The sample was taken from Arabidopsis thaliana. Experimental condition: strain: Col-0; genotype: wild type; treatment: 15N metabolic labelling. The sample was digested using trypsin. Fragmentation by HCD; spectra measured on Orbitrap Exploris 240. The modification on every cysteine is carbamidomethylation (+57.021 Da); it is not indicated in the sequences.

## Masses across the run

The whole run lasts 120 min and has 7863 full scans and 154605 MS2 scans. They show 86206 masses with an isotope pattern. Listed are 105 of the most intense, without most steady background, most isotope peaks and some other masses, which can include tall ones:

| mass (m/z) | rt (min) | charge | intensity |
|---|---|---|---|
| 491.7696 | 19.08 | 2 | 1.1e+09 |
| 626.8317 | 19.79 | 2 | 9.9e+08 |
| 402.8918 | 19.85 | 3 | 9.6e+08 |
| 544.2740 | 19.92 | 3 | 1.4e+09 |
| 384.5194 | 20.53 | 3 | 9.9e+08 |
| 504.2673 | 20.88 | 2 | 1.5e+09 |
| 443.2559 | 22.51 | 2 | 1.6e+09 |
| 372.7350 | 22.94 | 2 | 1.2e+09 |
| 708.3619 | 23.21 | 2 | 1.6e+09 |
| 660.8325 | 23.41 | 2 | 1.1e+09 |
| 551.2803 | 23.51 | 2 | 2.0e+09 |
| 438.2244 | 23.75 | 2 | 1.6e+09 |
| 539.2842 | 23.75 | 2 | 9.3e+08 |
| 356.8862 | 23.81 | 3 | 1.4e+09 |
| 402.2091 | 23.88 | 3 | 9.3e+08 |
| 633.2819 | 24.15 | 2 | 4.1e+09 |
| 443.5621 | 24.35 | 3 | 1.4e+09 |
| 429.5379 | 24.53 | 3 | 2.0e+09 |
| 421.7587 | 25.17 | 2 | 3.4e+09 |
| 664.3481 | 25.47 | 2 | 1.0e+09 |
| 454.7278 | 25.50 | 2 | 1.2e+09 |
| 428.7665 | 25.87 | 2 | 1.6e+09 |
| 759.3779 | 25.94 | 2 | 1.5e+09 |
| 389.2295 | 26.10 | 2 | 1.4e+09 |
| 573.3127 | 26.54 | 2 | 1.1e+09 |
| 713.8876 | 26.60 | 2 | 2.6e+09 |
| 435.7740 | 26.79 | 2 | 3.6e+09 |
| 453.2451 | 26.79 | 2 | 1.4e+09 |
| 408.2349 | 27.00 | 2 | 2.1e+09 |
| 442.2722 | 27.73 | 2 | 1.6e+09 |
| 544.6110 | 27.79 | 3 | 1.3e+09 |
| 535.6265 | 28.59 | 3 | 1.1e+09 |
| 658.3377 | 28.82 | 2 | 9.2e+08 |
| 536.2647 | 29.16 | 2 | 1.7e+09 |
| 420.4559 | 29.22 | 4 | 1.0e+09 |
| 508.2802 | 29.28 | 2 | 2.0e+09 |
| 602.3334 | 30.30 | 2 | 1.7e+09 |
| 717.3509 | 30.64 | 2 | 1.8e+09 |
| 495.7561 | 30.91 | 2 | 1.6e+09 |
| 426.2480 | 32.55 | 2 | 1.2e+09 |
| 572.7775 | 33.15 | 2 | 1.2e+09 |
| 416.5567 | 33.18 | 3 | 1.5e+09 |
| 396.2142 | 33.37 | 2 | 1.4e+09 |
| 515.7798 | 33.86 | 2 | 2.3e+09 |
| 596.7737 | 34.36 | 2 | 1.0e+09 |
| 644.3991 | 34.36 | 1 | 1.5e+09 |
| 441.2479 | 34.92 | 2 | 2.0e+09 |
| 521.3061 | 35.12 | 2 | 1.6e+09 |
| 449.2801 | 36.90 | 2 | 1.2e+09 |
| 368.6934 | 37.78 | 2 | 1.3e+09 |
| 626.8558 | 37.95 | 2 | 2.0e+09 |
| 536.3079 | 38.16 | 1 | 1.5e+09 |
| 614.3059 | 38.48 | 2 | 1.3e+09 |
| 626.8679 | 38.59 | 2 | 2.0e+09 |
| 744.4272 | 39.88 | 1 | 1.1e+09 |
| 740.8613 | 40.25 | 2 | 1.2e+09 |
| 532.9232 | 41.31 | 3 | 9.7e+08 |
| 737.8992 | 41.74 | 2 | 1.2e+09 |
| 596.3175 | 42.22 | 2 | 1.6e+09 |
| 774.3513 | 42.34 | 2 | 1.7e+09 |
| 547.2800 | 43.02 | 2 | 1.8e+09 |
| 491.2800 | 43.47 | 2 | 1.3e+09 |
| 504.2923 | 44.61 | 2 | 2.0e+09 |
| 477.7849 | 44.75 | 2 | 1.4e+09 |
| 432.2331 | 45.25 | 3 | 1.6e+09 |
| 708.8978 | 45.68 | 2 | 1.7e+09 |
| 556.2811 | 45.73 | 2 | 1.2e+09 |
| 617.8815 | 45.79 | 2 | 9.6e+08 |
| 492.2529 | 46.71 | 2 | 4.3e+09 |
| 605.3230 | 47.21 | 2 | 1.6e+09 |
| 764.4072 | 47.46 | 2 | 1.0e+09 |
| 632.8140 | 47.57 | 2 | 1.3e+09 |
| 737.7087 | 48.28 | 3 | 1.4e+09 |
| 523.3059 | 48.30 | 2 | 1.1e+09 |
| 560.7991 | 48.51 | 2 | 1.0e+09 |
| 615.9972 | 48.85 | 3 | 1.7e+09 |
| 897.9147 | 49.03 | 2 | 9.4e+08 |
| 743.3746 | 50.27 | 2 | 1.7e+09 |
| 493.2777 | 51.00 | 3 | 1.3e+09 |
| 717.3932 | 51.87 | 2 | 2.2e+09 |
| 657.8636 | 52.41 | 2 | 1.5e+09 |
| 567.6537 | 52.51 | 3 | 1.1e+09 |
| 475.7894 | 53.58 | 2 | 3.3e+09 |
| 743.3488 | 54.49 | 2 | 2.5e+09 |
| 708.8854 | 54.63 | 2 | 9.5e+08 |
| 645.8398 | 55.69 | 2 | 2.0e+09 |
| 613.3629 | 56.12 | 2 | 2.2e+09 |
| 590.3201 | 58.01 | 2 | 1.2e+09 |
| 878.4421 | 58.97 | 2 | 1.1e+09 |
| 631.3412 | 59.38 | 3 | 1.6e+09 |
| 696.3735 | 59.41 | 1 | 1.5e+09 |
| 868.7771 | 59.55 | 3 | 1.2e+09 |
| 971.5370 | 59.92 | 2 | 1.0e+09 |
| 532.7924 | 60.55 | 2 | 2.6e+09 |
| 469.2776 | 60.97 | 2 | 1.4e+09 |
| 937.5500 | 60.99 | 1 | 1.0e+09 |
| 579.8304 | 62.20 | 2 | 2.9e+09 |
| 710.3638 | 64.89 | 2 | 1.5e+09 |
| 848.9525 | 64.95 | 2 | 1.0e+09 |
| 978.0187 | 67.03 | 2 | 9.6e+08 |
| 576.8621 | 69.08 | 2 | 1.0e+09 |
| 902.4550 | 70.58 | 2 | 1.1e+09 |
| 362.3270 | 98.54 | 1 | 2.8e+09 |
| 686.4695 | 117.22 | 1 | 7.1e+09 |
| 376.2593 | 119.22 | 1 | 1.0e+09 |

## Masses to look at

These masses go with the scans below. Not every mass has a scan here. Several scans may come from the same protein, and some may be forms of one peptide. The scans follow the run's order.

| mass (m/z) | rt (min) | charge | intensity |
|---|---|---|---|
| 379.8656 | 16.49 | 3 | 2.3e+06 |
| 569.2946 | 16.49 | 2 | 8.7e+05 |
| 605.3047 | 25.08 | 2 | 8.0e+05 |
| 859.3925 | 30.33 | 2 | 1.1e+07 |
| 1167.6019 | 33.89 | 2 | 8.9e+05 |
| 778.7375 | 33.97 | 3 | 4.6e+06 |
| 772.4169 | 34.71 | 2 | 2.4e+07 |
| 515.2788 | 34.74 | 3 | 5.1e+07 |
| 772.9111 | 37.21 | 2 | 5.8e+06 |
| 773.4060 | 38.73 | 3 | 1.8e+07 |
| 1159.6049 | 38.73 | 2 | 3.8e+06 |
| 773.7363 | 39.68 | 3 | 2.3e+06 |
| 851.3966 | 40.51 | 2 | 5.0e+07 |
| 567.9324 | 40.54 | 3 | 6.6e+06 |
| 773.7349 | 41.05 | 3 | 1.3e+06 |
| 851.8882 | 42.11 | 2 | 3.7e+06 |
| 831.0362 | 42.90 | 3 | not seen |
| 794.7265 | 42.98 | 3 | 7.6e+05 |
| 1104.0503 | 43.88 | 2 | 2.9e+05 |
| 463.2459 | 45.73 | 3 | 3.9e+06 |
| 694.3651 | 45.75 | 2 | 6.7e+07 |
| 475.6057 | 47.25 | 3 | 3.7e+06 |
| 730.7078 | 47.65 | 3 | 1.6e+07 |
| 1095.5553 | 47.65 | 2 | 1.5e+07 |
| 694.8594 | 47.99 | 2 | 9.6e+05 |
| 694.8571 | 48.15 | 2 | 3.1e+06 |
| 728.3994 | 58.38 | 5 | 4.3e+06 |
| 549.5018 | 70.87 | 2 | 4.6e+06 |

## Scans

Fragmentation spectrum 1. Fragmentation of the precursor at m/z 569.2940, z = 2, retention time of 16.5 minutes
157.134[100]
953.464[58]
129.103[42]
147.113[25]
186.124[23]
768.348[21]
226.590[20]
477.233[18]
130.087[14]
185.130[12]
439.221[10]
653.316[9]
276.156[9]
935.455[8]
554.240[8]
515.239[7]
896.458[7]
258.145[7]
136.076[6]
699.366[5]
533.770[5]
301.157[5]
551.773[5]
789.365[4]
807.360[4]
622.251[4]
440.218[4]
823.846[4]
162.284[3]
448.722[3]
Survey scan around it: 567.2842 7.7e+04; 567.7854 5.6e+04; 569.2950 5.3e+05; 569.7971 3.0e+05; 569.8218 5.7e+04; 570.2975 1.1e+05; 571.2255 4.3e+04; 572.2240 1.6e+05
Peaks accounted for: y1 +K (147.113); y2 +E (276.156); y3 +Y (439.221); y4 +D (554.240); y5 +V (653.316); y6 +D (768.348); y7 2+ +K (448.722); y8 +G (953.464); y8 2+ (477.233); y9 2+ +I (533.770); b2 +AI (185.130); b7 (699.366); y1-H2O (129.103); y1-NH3 (130.087); y2-H2O (258.145); y8-H2O (935.455); a2 (157.134); int(GK) (186.124); immonium Y (136.076)
Possible identities:
1) AIGKDVDYEK	very strong, 99%
Protein: ATP-dependent zinc metalloprotease FTSH 5, chloroplastic (FTSH5, Q9FH02)

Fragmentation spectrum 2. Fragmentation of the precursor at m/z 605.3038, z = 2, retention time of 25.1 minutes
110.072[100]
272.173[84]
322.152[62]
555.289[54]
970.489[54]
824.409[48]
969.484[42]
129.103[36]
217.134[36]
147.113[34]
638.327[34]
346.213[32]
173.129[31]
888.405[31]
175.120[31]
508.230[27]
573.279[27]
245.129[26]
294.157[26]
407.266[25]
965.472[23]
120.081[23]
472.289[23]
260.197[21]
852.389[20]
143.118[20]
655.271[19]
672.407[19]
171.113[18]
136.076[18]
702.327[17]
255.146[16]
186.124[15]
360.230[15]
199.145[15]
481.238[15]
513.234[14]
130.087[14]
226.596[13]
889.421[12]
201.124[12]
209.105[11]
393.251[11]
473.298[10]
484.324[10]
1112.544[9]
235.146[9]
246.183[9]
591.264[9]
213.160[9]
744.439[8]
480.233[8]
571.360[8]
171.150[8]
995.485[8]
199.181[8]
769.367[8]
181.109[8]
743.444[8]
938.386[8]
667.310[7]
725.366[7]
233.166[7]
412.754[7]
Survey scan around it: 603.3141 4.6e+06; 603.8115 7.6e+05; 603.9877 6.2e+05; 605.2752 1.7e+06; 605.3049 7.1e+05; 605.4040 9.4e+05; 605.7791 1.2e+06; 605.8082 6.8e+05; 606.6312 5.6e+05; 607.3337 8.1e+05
Peaks accounted for: y1 +K (147.113); y6 (667.310); y8 +GQ (852.389); y9 +L (965.472); y10 +F (1112.544); b2 +PF (245.129); y1-H2O (129.103); y1-NH3 (130.087); a2 (217.134); immonium F (120.081)
Possible identities:
1) PFLGQSMSSQK	strong, 85%
Protein: ATP-dependent zinc metalloprotease FTSH 5, chloroplastic (FTSH5, Q9FH02)

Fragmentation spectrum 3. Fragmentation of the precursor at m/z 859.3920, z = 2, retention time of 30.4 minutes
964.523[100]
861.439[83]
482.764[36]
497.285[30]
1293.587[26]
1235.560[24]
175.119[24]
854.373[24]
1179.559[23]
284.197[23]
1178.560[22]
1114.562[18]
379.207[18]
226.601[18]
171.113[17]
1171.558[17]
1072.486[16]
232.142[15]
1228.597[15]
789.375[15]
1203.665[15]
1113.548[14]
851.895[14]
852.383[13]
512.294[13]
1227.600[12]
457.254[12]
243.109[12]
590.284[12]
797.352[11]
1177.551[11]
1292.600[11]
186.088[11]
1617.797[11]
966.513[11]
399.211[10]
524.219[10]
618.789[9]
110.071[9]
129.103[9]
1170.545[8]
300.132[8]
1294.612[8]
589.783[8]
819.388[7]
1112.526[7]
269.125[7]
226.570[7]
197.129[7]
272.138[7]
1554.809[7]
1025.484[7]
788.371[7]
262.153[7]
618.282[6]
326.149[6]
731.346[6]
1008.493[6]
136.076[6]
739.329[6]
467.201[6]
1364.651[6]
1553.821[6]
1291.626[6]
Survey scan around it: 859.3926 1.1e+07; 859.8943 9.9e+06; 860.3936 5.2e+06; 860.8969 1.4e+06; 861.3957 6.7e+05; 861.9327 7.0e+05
Peaks accounted for: y1 +R (175.119); y2 +G (232.142); y3 +F (379.207); y8 (852.383); b3 +GGQ (243.109); b4 +G (300.132); y7-CH4SO (731.346); y8-CH4SO (788.371); b7-H2O (467.201); b8-H2O (524.219); a4 (272.138)
Possible identities:
1) GGQGGAGGPGGLGGPM[+15.9949]DFGR	strong, 90%
Protein: ATP-dependent zinc metalloprotease FTSH 5, chloroplastic (FTSH5, Q9FH02)

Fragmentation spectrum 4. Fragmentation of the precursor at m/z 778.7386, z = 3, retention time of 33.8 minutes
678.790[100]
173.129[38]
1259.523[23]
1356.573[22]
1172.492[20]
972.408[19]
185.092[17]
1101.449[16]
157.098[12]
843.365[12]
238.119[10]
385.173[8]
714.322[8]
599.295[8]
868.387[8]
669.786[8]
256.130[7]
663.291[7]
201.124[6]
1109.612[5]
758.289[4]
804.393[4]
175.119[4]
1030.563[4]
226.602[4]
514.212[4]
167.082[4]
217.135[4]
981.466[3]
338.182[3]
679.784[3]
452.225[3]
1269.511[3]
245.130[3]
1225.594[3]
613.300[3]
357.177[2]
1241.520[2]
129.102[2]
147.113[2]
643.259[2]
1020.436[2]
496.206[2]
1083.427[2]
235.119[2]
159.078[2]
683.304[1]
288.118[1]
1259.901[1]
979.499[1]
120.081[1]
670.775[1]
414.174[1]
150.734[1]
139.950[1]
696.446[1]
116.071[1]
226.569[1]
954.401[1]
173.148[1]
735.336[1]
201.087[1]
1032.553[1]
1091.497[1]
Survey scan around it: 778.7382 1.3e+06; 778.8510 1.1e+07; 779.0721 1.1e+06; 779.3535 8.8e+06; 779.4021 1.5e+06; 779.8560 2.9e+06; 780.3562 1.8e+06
Peaks accounted for: y1 +K (147.113); y6 (683.304); y8 +GQ (868.387); y9 +L (981.466); y11 +PF (1225.594); y11 2+ (613.300); b7 (696.446); b13 (1109.612); y1-H2O (129.102); y8-CH4SO (804.393); immonium F (120.081)
Possible identities:
1) KIGQVAVGGAGGNPFLGQSM[+15.9949]SSQK	strong, 90%
Protein: ATP-dependent zinc metalloprotease FTSH 5, chloroplastic (FTSH5, Q9FH02)
Likely interfering peptide: SIPSAEEEDFNYR, charge 2, m/z 778.85; its peaks: y1 (175.119); b2 (201.124); y2 (338.182); y3 (452.225); y4 (599.295); y5 (714.322); y6 (843.365); y7 (972.408); y8 (1101.449); y9 (1172.492); y10 (1259.523); y11 (1356.573)

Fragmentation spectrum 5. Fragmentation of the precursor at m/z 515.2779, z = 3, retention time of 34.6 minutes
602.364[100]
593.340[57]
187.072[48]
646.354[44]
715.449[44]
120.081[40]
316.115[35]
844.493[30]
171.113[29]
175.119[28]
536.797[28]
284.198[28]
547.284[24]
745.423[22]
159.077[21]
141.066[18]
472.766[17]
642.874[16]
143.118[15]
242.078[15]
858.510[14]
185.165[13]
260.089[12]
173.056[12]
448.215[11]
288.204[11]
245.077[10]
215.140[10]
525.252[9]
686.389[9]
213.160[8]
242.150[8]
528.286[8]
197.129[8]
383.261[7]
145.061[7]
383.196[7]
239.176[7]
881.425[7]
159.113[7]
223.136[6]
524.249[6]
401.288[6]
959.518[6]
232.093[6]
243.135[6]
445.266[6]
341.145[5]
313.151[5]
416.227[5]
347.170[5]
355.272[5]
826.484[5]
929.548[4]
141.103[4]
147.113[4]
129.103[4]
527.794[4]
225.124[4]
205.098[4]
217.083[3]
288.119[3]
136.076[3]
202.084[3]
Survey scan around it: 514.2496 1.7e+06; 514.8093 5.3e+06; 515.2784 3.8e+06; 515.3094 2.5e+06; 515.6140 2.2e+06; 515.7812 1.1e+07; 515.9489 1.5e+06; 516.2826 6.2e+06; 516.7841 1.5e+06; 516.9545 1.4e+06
Peaks accounted for: y1 +R (175.119); y3 +NR (445.266); y3 2+ (223.136); y7 2+ (416.227); y8 2+ +L (472.766); y9 2+ +Q (536.797); y10 2+ +L (593.340); y11 2+ +V (642.874); y12 2+ +S (686.389); b2 +DG (173.056); b3 +S (260.089); y9-H2O 2+ (527.794); y9-NH3 2+ (528.286); b3-H2O (242.078); b4-H2O (341.145); a2 (145.061); a3 (232.093)
Possible identities:
1) DGSVLQLTAVDNRR	very strong, 99%
Protein: ATP-dependent zinc metalloprotease FTSH 5, chloroplastic (FTSH5, Q9FH02)
Likely interfering peptide: VALVVVTGDR, charge 2, m/z 514.81; its peaks: b2 (171.113); b3 (284.198); y3 (347.170); y4 (448.215); y5 (547.284); y6 (646.354); y7 (745.423); y8 (858.510); y9 (929.548)

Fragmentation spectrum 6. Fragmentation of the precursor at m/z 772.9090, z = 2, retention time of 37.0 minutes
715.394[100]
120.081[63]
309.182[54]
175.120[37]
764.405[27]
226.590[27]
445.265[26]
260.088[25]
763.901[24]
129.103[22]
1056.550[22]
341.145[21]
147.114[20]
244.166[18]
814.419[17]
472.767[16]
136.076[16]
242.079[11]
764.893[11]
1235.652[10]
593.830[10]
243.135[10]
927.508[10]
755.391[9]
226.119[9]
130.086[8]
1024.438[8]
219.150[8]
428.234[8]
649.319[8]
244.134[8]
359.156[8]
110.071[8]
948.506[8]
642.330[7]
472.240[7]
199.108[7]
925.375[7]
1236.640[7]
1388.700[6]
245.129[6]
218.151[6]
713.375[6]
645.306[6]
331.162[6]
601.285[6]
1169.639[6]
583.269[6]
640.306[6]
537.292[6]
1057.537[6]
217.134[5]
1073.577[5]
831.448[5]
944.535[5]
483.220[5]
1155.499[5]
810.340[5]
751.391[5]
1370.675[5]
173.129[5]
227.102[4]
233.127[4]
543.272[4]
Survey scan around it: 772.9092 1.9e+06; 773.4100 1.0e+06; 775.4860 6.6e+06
Compared with scan 5, the neutral mass is about 0.99 Da heavier. Shared peaks include that scan's b3, y1, y3 and y8 2+. Shifted by that mass, divided by the ion's charge: scan 5's y9 2+ to 537.292, y10 2+ to 593.830.
Peaks accounted for: y1 +R (175.120); y3 +NR (445.265); y7 (831.448); y8 +L (944.535); y8 2+ (472.767); y9 +Q[+0.9840] (1073.577); y9 2+ (537.292); y10 2+ +L (593.830); y13 2+ +GSV (715.394); b3 +DGS (260.088); b4 +V (359.156); b5 +L (472.240); b6 +Q[+0.9840] (601.285); b13 (1370.675); y3-NH3 (428.234); y4-NH3 (543.272); y5-NH3 (642.330); y6-NH3 (713.375); y7-NH3 (814.419); y8-NH3 (927.508); y9-NH3 (1056.550); y10-NH3 (1169.639); b3-H2O (242.079); b4-H2O (341.145); b6-H2O (583.269); a4 (331.162); prec-H2O 2+ (763.901); prec-NH3 2+ (764.405); int(LQ[+0.9840]) (243.135)
Possible identities:
1) DGSVLQ[+0.9840]LTAVDNRR	very strong, 99%
Protein: ATP-dependent zinc metalloprotease FTSH 5, chloroplastic (FTSH5, Q9FH02)

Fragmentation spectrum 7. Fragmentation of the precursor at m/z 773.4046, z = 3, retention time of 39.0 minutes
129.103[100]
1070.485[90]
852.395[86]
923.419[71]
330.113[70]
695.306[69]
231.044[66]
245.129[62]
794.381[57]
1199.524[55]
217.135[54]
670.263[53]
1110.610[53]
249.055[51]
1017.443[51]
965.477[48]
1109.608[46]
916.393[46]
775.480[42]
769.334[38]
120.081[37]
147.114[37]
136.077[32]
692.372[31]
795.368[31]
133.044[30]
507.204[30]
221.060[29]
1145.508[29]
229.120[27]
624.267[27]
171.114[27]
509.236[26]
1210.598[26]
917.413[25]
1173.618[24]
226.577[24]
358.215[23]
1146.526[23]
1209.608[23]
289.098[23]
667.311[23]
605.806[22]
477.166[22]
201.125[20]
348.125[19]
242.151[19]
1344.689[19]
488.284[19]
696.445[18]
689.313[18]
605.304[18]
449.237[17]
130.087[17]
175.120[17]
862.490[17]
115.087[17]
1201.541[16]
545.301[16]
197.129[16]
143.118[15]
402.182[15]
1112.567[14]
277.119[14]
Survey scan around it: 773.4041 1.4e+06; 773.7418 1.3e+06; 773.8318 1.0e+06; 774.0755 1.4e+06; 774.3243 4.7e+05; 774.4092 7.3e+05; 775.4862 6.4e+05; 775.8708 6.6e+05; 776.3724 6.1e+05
Compared with scan 4, the neutral mass is about 16.00 Da lighter. Shared peaks include that scan's b7, b13 and y1. Shifted by that mass, divided by the ion's charge: scan 4's y6 to 667.311, y8 to 852.395, y9 to 965.477, y11 to 1209.608, y11 2+ to 605.304.
Peaks accounted for: y1 +K (147.114); y4 +SSQ (449.237); y6 +SM (667.311); y7 +Q (795.368); y8 +G (852.395); y9 +L (965.477); y11 +PF (1209.608); y11 2+ (605.304); b7 (696.445); b13 (1109.608); y1-H2O (129.103); y1-NH3 (130.087); immonium F (120.081); y11 2+ isotope (605.806); b13 isotope (1110.610)
Possible identities:
1) KIGQVAVGGAGGNPFLGQSMSSQK	strong, 90%
Protein: ATP-dependent zinc metalloprotease FTSH 5, chloroplastic (FTSH5, Q9FH02)

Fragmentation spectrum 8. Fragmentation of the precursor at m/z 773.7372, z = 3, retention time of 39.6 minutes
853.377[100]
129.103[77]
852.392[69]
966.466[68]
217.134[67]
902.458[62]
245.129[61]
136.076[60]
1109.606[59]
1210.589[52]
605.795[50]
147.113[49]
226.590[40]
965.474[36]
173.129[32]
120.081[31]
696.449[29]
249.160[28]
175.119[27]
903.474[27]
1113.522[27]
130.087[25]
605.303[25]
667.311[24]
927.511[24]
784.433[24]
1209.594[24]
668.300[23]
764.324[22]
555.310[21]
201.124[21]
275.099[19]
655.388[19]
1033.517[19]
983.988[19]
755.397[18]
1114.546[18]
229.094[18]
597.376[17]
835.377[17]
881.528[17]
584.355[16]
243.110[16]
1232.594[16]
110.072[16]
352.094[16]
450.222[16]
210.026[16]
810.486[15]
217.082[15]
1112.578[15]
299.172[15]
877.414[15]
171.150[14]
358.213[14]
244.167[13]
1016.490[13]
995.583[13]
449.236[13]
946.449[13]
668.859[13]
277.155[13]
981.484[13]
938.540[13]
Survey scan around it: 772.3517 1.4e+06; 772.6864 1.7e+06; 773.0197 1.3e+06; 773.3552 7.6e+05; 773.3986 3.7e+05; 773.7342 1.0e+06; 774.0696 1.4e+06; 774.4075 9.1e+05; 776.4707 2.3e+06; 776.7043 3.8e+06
Peaks accounted for: y1 +K (147.113); y4 +SSQ[+0.9840] (450.222); y6 +SM (668.300); y8 +GQ (853.377); y9 +L (966.466); y10 +F (1113.522); y11 +P (1210.589); y11 2+ (605.795); b6 (597.376); b7 +V (696.449); b9 +GG (810.486); b10 +A (881.528); b11 +G (938.540); b12 +G (995.583); b13 +N (1109.606); b13 2+ (555.310); y1-H2O (129.103); y1-NH3 (130.087); y8-H2O (835.377); b15-NH3 2+ (668.859); int(GGN) (229.094); int(GGAG) (243.110); int(IGQ) (299.172); int(PFL) (358.213); immonium F (120.081)
Possible identities:
1) KIGQVAVGGAGGNPFLGQSMSSQ[+0.9840]K	weak, 40%
2) KIGQVAVGGAGGNPFLGQ[+0.9840]SMSSQK	weak, 40%
3) KIGQVAVGGAGGNPFLGQSMSSQK selected as M+1	very weak, 15%
Protein: ATP-dependent zinc metalloprotease FTSH 5, chloroplastic (FTSH5, Q9FH02)

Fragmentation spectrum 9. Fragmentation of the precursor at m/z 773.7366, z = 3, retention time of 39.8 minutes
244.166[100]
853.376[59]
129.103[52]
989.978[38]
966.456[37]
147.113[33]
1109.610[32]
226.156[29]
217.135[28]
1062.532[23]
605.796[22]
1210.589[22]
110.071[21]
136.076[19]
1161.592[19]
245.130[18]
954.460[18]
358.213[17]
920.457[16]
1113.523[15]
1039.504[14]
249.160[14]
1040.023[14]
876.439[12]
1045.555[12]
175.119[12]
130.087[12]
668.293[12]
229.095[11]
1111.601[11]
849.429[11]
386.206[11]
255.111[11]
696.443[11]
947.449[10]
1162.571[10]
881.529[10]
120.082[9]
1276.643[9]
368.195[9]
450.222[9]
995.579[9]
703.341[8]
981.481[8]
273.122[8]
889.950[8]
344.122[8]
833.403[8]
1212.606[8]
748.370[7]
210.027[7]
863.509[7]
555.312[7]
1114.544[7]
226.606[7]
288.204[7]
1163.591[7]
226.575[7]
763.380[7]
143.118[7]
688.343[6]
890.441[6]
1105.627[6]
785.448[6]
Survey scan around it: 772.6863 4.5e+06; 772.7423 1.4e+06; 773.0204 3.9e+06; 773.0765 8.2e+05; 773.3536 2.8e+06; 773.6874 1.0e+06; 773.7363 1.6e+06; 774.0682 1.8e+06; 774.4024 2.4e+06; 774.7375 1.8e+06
Relative to scan 7, the neutral mass is about 1.00 Da heavier. Recurring here: that scan's b7, b13 and y1. Moved by the same mass: that scan's y4 to 450.222, y6 to 668.293, y8 to 853.376, y9 to 966.456, y11 to 1210.589.
Peaks accounted for: y1 +K (147.113); y4 +SSQ[+0.9840] (450.222); y6 +SM (668.293); y8 +GQ (853.376); y9 +L (966.456); y10 +F (1113.523); y11 +P (1210.589); y11 2+ (605.796); y22 2+ (1039.504); b7 (696.443); b10 +GGA (881.529); b12 +GG (995.579); b13 +N (1109.610); b13 2+ (555.312); y1-H2O (129.103); y1-NH3 (130.087); b10-H2O (863.509); int(GGN) (229.095); int(GQS-H2O) (255.111); int(GQS) (273.122); int(PFL) (358.213); int(LGQS) (386.206); immonium F (120.082)
Possible identities:
1) KIGQVAVGGAGGNPFLGQSMSSQ[+0.9840]K	strong, 90%
Protein: ATP-dependent zinc metalloprotease FTSH 5, chloroplastic (FTSH5, Q9FH02)

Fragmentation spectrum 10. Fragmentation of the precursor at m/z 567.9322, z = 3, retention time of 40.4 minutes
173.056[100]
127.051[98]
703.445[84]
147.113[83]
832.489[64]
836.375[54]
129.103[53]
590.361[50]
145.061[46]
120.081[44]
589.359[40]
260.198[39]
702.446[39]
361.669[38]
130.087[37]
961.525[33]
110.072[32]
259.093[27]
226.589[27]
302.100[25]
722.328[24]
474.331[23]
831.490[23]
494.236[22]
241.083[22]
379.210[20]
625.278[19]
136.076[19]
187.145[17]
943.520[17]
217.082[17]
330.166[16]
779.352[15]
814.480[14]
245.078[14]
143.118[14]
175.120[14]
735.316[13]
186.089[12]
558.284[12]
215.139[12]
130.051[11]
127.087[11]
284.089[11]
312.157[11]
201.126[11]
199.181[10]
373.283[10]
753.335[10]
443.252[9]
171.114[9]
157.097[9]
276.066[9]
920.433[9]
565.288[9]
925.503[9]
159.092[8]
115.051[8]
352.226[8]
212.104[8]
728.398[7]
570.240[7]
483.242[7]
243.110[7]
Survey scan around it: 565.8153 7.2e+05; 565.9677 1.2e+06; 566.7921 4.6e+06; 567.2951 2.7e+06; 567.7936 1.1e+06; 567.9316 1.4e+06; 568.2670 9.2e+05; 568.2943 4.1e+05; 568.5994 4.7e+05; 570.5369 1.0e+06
Against scan 3, this peptide measures about 15.99 Da lighter. Shared peaks include that scan's b3, y1 and y3. Moved by the same mass: scan 3's y8 to 836.375.
Peaks accounted for: y1 +R (175.120); y3 +FG (379.210); y4 +D (494.236); y5 +M (625.278); y6 +P (722.328); y6 2+ (361.669); y7 +G (779.352); y8 +G (836.375); b2 +GG (115.051); b3 +Q (243.110); b11 (753.335); b11-H2O (735.316); immonium F (120.081)
Possible identities:
1) GGQGGAGGPGGLGGPMDFGR	very strong, 99%
Protein: ATP-dependent zinc metalloprotease FTSH 5, chloroplastic (FTSH5, Q9FH02)
Likely interfering peptide: GDEELDTLIK, charge 2, m/z 566.79; its peaks: y1 (147.113); b2 (173.056); y2 (260.198); b3 (302.100); y3 (373.283); y4 (474.331); y5 (589.359); y6 (702.446); y7 (831.490)

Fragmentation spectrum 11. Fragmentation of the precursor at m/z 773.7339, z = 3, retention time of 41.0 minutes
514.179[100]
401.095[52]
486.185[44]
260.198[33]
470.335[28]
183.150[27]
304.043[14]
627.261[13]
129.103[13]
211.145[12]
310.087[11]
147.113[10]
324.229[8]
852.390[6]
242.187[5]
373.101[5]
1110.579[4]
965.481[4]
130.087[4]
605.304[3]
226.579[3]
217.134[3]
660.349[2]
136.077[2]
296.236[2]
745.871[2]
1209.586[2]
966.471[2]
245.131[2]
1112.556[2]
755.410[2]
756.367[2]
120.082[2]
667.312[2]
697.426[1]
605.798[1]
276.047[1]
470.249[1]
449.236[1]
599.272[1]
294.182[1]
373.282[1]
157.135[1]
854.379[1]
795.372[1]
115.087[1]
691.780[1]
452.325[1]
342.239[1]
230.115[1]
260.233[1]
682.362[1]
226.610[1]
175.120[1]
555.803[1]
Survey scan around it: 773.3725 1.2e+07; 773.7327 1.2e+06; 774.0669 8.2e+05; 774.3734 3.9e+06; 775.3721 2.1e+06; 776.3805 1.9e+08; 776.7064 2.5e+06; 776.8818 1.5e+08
Against scan 7, this peptide measures about 0.99 Da heavier. The peaks in common include scan 7's y1, y4, y6, y7, y8, y9, y11 and y11 2+. Moved by the same mass: that scan's b7 to 697.426, b13 to 1110.579.
Peaks accounted for: y1 +K (147.113); y4 +SSQ (449.236); y6 +SM (667.312); y7 +Q (795.372); y8 +G (852.390); y9 +L (965.481); y10 +F (1112.556); y11 +P (1209.586); y11 2+ (605.304); b2 +KI (242.187); b7 (697.426); b13 (1110.579); b13 2+ (555.803); y1-H2O (129.103); y1-NH3 (130.087); immonium F (120.082)
Possible identities:
1) KIGQ[+0.9840]VAVGGAGGNPFLGQSMSSQK	moderate, 80%
Protein: ATP-dependent zinc metalloprotease FTSH 5, chloroplastic (FTSH5, Q9FH02), if the peptide is right

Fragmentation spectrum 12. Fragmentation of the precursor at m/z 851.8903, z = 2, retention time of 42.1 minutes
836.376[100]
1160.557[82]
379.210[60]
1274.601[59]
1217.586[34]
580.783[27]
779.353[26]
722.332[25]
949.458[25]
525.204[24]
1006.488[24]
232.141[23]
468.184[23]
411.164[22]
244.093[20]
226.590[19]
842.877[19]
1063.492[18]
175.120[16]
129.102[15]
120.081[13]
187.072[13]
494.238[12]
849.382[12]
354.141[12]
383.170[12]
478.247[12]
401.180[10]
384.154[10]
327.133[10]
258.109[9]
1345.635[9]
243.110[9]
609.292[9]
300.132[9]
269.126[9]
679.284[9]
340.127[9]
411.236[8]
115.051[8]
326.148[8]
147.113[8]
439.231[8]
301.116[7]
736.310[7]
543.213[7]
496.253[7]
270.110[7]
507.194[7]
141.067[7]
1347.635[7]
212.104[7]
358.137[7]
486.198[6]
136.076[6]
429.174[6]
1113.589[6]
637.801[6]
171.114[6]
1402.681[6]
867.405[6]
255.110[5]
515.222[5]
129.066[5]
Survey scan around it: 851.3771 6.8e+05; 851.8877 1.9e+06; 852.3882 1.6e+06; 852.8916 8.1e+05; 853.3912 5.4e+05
Compared with scan 10, the neutral mass is about 0.99 Da heavier. Recurring here: that scan's b2, y1, y3, y4, y6, y7 and y8. Moved by the same mass: scan 10's b3 to 244.093.
Peaks accounted for: y1 +R (175.120); y2 +G (232.141); y3 +F (379.210); y4 +D (494.238); y6 +PM (722.332); y7 +G (779.353); y8 +G (836.376); y9 +L (949.458); y10 +G (1006.488); y11 +G (1063.492); y12 +P (1160.557); y12 2+ (580.783); y13 +G (1217.586); y13 2+ (609.292); y14 +G (1274.601); y14 2+ (637.801); y15 +A (1345.635); b2 +GG (115.051); b3 +Q[+0.9840] (244.093); b4 +G (301.116); b5 +G (358.137); b6 +A (429.174); b7 +G (486.198); b8 +G (543.213); b12 (867.405); b5-H2O (340.127); b6-H2O (411.164); b7-H2O (468.184); b8-H2O (525.204); b10-H2O (679.284); b11-H2O (736.310); b12-H2O (849.382); a6 (401.180); a8 (515.222); prec-H2O 2+ (842.877); int(GA) (129.066); int(GL) (171.114); int(GQ[+0.9840]) (187.072); int(GGP) (212.104); int(GGAG) (243.110); int(GGPG) (269.126); int(PGGLGG) (439.231); immonium F (120.081)
Possible identities:
1) GGQ[+0.9840]GGAGGPGGLGGPMDFGR	strong, 95%
Protein: ATP-dependent zinc metalloprotease FTSH 5, chloroplastic (FTSH5, Q9FH02)

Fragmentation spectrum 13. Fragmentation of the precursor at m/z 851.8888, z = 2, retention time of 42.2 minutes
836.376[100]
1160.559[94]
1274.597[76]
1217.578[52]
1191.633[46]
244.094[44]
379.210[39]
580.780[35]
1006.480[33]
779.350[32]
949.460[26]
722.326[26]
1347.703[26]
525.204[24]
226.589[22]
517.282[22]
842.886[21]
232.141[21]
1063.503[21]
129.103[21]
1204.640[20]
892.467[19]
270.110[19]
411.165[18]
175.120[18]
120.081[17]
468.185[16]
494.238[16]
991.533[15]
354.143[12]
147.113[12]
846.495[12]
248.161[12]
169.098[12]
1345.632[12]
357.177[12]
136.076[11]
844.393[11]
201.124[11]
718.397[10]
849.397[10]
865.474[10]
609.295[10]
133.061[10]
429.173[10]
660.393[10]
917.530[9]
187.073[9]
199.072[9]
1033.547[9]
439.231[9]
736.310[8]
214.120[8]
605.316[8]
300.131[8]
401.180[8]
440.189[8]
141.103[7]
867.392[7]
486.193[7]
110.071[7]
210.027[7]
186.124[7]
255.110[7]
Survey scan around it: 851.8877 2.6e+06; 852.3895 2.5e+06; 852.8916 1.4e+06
Same precursor as scan 12 and at about the same time. The peaks in common include that scan's y10, y11, y12, y12 2+, y13, y13 2+, y14 and y15.
Peaks accounted for: y1 +R (175.120); y2 +G (232.141); y3 +F (379.210); y4 +D (494.238); y6 +PM (722.326); y7 +G (779.350); y8 +G (836.376); y9 +L (949.460); y10 +G (1006.480); y11 +G (1063.503); y12 +P (1160.559); y12 2+ (580.780); y13 +G (1217.578); y13 2+ (609.295); y14 +G (1274.597); y15 +A (1345.632); b3 +GGQ[+0.9840] (244.094); b6 +GGA (429.173); b7 +G (486.193); b12 (867.392); b6-H2O (411.165); b7-H2O (468.185); b8-H2O (525.204); b11-H2O (736.310); b12-H2O (849.397); a6 (401.180); prec-H2O 2+ (842.886); int(GQ[+0.9840]) (187.073); int(PGGLGG) (439.231); immonium F (120.081)
Possible identities:
1) GGQ[+0.9840]GGAGGPGGLGGPMDFGR	strong, 95%
Protein: ATP-dependent zinc metalloprotease FTSH 5, chloroplastic (FTSH5, Q9FH02)

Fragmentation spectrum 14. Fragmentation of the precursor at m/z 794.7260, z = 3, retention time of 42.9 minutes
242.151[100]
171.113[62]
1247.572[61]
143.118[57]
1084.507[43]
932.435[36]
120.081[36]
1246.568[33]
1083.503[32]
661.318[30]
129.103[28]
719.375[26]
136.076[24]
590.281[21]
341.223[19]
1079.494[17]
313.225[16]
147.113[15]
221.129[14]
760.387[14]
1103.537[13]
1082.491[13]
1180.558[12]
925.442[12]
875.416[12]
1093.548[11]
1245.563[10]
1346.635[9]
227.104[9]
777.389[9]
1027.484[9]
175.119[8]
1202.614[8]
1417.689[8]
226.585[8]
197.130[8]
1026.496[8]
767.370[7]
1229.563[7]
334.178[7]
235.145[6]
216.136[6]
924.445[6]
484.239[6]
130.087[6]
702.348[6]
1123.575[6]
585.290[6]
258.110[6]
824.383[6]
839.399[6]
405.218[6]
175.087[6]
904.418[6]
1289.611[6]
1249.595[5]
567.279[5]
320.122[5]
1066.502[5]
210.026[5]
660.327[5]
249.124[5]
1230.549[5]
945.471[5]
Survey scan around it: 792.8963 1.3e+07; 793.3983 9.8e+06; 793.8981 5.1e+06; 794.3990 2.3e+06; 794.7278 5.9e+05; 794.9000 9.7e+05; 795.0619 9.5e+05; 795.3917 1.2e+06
Peaks accounted for: y1 +K (147.113); y6 (590.281); y7 +A (661.318); y8 +V (760.387); y9 +D (875.416); y10 +G (932.435); y11 +F (1079.494); y12 +T (1180.558); b2 +SK (216.136); b6 (719.375); b8 +PE (945.471); b10 +TG (1103.537); b11 +V (1202.614); y1-H2O (129.103); y1-NH3 (130.087); b6-NH3 (702.348); int(GVTF) (405.218); int(PETGV) (484.239); int(PETGVT) (585.290); immonium F (120.081)
Possible identities:
1) SKFQEVPETGVTFGDVAGADQ[+0.9840]AK	strong, 90%
Protein: ATP-dependent zinc metalloprotease FTSH 5, chloroplastic (FTSH5, Q9FH02)

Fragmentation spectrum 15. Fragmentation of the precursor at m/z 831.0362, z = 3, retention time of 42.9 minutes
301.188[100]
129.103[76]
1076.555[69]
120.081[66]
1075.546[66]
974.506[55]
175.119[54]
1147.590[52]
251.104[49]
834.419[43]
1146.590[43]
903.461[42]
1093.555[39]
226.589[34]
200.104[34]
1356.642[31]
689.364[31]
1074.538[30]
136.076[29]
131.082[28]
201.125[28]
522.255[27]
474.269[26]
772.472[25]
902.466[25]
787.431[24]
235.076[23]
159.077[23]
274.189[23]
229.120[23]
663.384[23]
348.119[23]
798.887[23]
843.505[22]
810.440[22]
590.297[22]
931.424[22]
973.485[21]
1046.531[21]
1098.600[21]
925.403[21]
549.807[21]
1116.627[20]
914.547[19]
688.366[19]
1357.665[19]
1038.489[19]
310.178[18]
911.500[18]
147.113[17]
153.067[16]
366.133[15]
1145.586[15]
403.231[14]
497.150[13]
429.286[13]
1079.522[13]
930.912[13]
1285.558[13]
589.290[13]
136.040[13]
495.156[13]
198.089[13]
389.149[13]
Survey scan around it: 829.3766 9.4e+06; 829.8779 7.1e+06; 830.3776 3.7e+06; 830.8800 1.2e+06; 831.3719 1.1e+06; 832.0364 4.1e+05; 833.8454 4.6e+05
Peaks accounted for: y1 +R (175.119); y2 +V (274.189); y3 +E (403.231); y4 +A (474.269); y5 +D (589.290); y6 +V (688.366); y7 +V (787.431); y8 +D (902.466); y9 +A (973.485); y10 +T (1074.538); y11 +A (1145.586); y4-NH3 2+ (229.120); immonium Y (136.076)
Possible identities:
1) GQSM[+15.9949]SSQKDYSMATADVVDAEVR	weak, 50%
2) GQSMSSQKDYSM[+15.9949]ATADVVDAEVR	weak, 45%
Protein: ATP-dependent zinc metalloprotease FTSH 5, chloroplastic (FTSH5, Q9FH02)

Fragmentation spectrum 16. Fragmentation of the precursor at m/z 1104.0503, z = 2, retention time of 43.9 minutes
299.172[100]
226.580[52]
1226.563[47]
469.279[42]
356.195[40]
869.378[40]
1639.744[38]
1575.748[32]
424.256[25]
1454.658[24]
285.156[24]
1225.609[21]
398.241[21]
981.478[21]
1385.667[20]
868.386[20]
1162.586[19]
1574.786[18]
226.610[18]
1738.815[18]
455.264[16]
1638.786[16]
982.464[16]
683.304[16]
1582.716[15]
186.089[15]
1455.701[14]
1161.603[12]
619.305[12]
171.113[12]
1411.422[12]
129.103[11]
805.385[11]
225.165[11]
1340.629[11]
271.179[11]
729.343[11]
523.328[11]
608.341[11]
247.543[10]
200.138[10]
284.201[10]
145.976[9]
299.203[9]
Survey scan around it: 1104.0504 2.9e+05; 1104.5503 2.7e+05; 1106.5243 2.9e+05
Peaks accounted for: y6 (683.304); y8 +GQ[+0.9840] (869.378); y9 +L (982.464); y11 +PF (1226.563); y12 +N (1340.629); y14 +GG (1454.658); y16 +GA (1582.716); y17 +G (1639.744); y18 +V (1738.815); b2 +IG (171.113); b3 +Q (299.172); b4 +V (398.241); b5 +A (469.279); y1-H2O (129.103); y6-CH4SO (619.305); y17-CH4SO (1575.748); b7-NH3 (608.341); a3 (271.179); int(GQ) (186.089); int(GQV) (285.156); int(GQVA) (356.195)
Possible identities:
1) IGQVAVGGAGGNPFLGQ[+0.9840]SM[+15.9949]SSQK	moderate, 80%
2) IGQVAVGGAGGN[+0.9840]PFLGQSM[+15.9949]SSQK	very weak, 10%
Protein: ATP-dependent zinc metalloprotease FTSH 5, chloroplastic (FTSH5, Q9FH02)

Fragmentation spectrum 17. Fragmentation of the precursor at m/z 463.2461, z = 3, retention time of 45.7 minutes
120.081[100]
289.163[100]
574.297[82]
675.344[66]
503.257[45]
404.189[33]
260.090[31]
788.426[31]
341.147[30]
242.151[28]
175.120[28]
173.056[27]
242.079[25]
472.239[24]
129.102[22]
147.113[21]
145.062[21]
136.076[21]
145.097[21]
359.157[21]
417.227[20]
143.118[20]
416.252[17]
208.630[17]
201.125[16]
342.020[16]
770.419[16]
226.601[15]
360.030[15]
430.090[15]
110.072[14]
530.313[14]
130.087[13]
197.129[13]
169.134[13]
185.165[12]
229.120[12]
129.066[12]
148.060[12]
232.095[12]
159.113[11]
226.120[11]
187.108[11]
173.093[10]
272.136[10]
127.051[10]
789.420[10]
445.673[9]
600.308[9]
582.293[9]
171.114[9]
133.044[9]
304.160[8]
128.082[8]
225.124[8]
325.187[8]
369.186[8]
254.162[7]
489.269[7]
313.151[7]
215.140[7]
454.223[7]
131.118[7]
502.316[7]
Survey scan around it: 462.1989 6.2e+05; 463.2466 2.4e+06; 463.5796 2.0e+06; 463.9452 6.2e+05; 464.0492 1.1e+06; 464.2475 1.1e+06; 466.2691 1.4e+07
Relative to scan 5, the neutral mass is about 156.10 Da lighter. Recurring here: scan 5's b2, b3 and y1. Shifted by that mass: scan 5's y3 to 289.163 (y2 here).
Peaks accounted for: y1 +R (175.120); y2 +N (289.163); y3 +D (404.189); y4 +V (503.257); y5 +A (574.297); y6 +T (675.344); y7 +L (788.426); b2 +DG (173.056); b3 +S (260.090); b4 +V (359.157); b5 +L (472.239); b6 +Q (600.308); y2-NH3 (272.136); y7-H2O (770.419); b3-H2O (242.079); b4-H2O (341.147); b6-H2O (582.293); a2 (145.062); a3 (232.095); int(AV-CO) (143.118); int(TA-CO) (145.097); int(SV-CO) (159.113); int(AV) (171.114); int(TA) (173.093); int(SV) (187.108); int(LT-H2O) (197.129); int(LT) (215.140); int(LQ) (242.151)
Possible identities:
1) DGSVLQLTAVDNR	very strong, 99%
Protein: ATP-dependent zinc metalloprotease FTSH 5, chloroplastic (FTSH5, Q9FH02)

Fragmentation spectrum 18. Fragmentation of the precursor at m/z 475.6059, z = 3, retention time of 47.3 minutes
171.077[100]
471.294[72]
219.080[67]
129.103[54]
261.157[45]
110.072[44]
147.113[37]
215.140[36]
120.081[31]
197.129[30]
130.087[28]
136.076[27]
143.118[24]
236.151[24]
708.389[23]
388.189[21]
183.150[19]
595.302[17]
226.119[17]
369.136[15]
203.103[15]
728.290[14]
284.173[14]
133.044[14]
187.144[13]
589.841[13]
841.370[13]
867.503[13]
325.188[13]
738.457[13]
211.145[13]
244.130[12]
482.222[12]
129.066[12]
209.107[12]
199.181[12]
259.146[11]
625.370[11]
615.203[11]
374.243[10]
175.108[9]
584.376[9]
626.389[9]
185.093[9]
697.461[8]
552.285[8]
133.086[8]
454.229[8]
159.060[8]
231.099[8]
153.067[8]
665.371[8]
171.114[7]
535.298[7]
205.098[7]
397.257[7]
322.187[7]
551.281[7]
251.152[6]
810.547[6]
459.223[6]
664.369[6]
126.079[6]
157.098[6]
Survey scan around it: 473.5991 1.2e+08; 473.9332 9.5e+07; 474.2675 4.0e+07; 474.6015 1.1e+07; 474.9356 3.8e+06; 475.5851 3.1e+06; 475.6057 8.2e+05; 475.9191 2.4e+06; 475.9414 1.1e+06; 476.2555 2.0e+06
Peaks accounted for: y1 +K (147.113); y2 +H (284.173); y3 +L (397.257); y5 +DI (625.370); y6 +I (738.457); y7 +Q[+0.9840] (867.503); y9 2+ +TT (535.298); y1-H2O (129.103); y1-NH3 (130.087); a2 (215.140); immonium H (110.072)
Possible identities:
1) EIITTQ[+0.9840]IDILHK	strong, 90%
Protein: ATP-dependent zinc metalloprotease FTSH 5, chloroplastic (FTSH5, Q9FH02)

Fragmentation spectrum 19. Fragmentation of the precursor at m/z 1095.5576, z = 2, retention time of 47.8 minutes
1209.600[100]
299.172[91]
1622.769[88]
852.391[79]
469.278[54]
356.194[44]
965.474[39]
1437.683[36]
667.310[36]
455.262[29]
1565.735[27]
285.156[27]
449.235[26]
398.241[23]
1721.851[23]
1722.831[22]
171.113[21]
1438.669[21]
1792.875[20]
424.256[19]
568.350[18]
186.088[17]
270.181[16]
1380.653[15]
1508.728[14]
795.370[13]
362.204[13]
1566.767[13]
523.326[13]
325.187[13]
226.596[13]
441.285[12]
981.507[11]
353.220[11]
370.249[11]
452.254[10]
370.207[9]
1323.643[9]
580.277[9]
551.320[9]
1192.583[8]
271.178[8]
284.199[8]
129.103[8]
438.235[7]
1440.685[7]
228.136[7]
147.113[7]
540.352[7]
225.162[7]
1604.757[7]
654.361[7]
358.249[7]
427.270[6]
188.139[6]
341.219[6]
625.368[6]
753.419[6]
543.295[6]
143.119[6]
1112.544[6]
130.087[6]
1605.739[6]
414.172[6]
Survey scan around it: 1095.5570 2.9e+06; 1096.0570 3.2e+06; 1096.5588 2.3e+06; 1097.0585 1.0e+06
Relative to scan 7, the neutral mass is about 128.09 Da lighter. Recurring here: scan 7's y1, y4, y6, y7, y8, y9 and y11. Shifted by that mass: that scan's b7 to 568.350 (b6 here), b13 to 981.507 (b12 here).
Peaks accounted for: y1 +K (147.113); y3 +SQ (362.204); y4 +S (449.235); y5 +M (580.277); y6 +S (667.310); y7 +Q (795.370); y8 +G (852.391); y9 +L (965.474); y10 +F (1112.544); y11 +P (1209.600); y12 +N (1323.643); y13 +G (1380.653); y14 +G (1437.683); y15 +A (1508.728); y16 +G (1565.735); y17 +G (1622.769); y18 +V (1721.851); y19 +A (1792.875); b2 +IG (171.113); b3 +Q (299.172); b4 +V (398.241); b5 +A (469.278); b6 +V (568.350); b7 +G (625.368); b9 +GA (753.419); b12 +GGN (981.507); y1-H2O (129.103); y1-NH3 (130.087); y11-NH3 (1192.583); y17-H2O (1604.757); y17-NH3 (1605.739); b5-NH3 (452.254); b6-NH3 (551.320); a2 (143.119); a3 (271.178); a4 (370.249); a5 (441.285); a6 (540.352); int(GQ) (186.088); int(QV) (228.136); int(VAV) (270.181); int(GQV) (285.156); int(GQVA) (356.194); int(PFLGQ) (543.295)
Possible identities:
1) IGQVAVGGAGGNPFLGQSMSSQK	very strong, 99%
Protein: ATP-dependent zinc metalloprotease FTSH 5, chloroplastic (FTSH5, Q9FH02)

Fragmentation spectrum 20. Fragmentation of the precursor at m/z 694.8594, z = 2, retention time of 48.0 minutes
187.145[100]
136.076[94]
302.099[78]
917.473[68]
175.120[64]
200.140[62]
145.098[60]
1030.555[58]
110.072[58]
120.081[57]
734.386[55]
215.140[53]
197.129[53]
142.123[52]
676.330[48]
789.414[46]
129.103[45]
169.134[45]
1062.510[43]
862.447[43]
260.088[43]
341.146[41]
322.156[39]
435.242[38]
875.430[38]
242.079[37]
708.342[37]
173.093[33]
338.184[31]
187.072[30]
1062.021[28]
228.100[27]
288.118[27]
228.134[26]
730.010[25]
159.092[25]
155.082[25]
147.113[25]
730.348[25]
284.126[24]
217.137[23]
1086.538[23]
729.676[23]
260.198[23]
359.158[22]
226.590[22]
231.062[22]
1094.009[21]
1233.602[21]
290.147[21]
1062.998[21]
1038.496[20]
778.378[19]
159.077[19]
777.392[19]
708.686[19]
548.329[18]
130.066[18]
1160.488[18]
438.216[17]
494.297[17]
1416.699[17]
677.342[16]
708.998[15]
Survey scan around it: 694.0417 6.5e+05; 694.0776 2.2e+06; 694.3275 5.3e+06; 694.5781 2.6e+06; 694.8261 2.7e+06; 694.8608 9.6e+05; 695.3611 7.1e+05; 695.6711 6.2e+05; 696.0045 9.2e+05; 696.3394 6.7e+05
Compared with scan 17, this peptide measures about 0.99 Da heavier. Shared peaks include that scan's b3, b4 and y1. Moved by the same mass: that scan's y2 to 290.147, y6 to 676.330, y7 to 789.414.
Peaks accounted for: y1 +R (175.120); y2 +N[+0.9840] (290.147); y6 (676.330); y7 +L (789.414); y8 +Q (917.473); y9 +L (1030.555); b3 +DGS (260.088); b4 +V (359.158); b3-H2O (242.079); b4-H2O (341.146)
Possible identities:
1) DGSVLQLTAVDN[+0.9840]R	very strong, 99%
Protein: ATP-dependent zinc metalloprotease FTSH 5, chloroplastic (FTSH5, Q9FH02)

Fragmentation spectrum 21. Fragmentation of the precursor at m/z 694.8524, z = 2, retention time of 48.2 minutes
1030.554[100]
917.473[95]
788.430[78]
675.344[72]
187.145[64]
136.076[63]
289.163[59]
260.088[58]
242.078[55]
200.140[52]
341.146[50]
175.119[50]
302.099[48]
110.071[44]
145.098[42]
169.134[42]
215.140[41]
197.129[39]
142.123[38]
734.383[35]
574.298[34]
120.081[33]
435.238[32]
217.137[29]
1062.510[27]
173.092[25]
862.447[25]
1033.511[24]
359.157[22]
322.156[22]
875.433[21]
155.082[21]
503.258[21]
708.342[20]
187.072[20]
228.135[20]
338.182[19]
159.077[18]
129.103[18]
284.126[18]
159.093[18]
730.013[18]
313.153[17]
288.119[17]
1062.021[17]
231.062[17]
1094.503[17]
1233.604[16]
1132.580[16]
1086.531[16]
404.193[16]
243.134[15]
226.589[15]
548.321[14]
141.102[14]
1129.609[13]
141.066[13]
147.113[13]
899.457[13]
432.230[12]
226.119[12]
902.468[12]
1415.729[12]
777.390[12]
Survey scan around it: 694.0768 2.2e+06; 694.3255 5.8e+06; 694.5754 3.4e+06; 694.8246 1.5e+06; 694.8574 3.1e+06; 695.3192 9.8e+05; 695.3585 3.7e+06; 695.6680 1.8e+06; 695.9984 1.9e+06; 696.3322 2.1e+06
Same precursor as scan 20 and at about the same time. A modification may sit on another residue here, which would move the fragments between the two sites. The peaks in common include that scan's b3, b4, y1, y8 and y9.
Peaks accounted for: y1 +R (175.119); y2 +N (289.163); y3 +D (404.193); y4 +V (503.258); y5 +A (574.298); y6 +T (675.344); y7 +L (788.430); y8 +Q[+0.9840] (917.473); y9 +L (1030.554); b3 +DGS (260.088); b4 +V (359.157); y8-H2O (899.457); b3-H2O (242.078); b4-H2O (341.146)
Possible identities:
1) DGSVLQ[+0.9840]LTAVDNR	very strong, 99%
Protein: ATP-dependent zinc metalloprotease FTSH 5, chloroplastic (FTSH5, Q9FH02)

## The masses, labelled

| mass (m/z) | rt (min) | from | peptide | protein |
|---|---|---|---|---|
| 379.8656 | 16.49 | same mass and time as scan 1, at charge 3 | AIGKDVDYEK | FTSH5 |
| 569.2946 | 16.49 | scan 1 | AIGKDVDYEK | FTSH5 |
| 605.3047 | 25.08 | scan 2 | PFLGQSMSSQK | FTSH5 |
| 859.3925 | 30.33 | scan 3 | GGQGGAGGPGGLGGPM[+15.9949]DFGR | FTSH5 |
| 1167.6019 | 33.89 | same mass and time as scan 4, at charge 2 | KIGQVAVGGAGGNPFLGQSM[+15.9949]SSQK | FTSH5 |
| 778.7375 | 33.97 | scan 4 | KIGQVAVGGAGGNPFLGQSM[+15.9949]SSQK | FTSH5 |
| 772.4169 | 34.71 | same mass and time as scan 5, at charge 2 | DGSVLQLTAVDNRR | FTSH5 |
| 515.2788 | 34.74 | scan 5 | DGSVLQLTAVDNRR | FTSH5 |
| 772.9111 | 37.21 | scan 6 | DGSVLQ[+0.9840]LTAVDNRR | FTSH5 |
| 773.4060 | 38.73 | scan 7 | KIGQVAVGGAGGNPFLGQSMSSQK | FTSH5 |
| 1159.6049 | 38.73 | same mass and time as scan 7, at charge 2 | KIGQVAVGGAGGNPFLGQSMSSQK | FTSH5 |
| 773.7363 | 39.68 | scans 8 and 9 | KIGQVAVGGAGGNPFLGQSMSSQ[+0.9840]K | FTSH5 |
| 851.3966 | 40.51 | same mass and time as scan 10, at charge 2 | GGQGGAGGPGGLGGPMDFGR | FTSH5 |
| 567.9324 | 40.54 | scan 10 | GGQGGAGGPGGLGGPMDFGR | FTSH5 |
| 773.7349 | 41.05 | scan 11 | KIGQ[+0.9840]VAVGGAGGNPFLGQSMSSQK (uncertain) | FTSH5, if the peptide is right |
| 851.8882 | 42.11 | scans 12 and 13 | GGQ[+0.9840]GGAGGPGGLGGPMDFGR | FTSH5 |
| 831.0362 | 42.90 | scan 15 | GQSM[+15.9949]SSQKDYSMATADVVDAEVR (site uncertain) | FTSH5 |
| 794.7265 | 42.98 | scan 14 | SKFQEVPETGVTFGDVAGADQ[+0.9840]AK | FTSH5 |
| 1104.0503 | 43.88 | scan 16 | IGQVAVGGAGGNPFLGQ[+0.9840]SM[+15.9949]SSQK (site uncertain) | FTSH5 |
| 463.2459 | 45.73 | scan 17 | DGSVLQLTAVDNR | FTSH5 |
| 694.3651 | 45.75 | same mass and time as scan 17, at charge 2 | DGSVLQLTAVDNR | FTSH5 |
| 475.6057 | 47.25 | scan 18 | EIITTQ[+0.9840]IDILHK | FTSH5 |
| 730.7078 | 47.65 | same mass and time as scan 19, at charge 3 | IGQVAVGGAGGNPFLGQSMSSQK | FTSH5 |
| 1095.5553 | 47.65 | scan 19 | IGQVAVGGAGGNPFLGQSMSSQK | FTSH5 |
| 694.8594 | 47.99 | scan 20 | DGSVLQLTAVDN[+0.9840]R | FTSH5 |
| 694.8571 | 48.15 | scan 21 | DGSVLQ[+0.9840]LTAVDNR | FTSH5 |
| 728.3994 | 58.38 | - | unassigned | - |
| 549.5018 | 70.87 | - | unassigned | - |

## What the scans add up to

- Scans 1, 2, 3, 4, 5, 6, 7, 8, 9, 10, 12, 13, 14, 15, 16, 17, 18, 19, 20 and 21: 10 peptides of ATP-dependent zinc metalloprotease FTSH 5, chloroplastic (FTSH5, Q9FH02). These scans cover residues 146-159, 215-234, 237-259, 437-446, 613-651 and 663-674 of its 704 residues. Scan 11 may belong here too.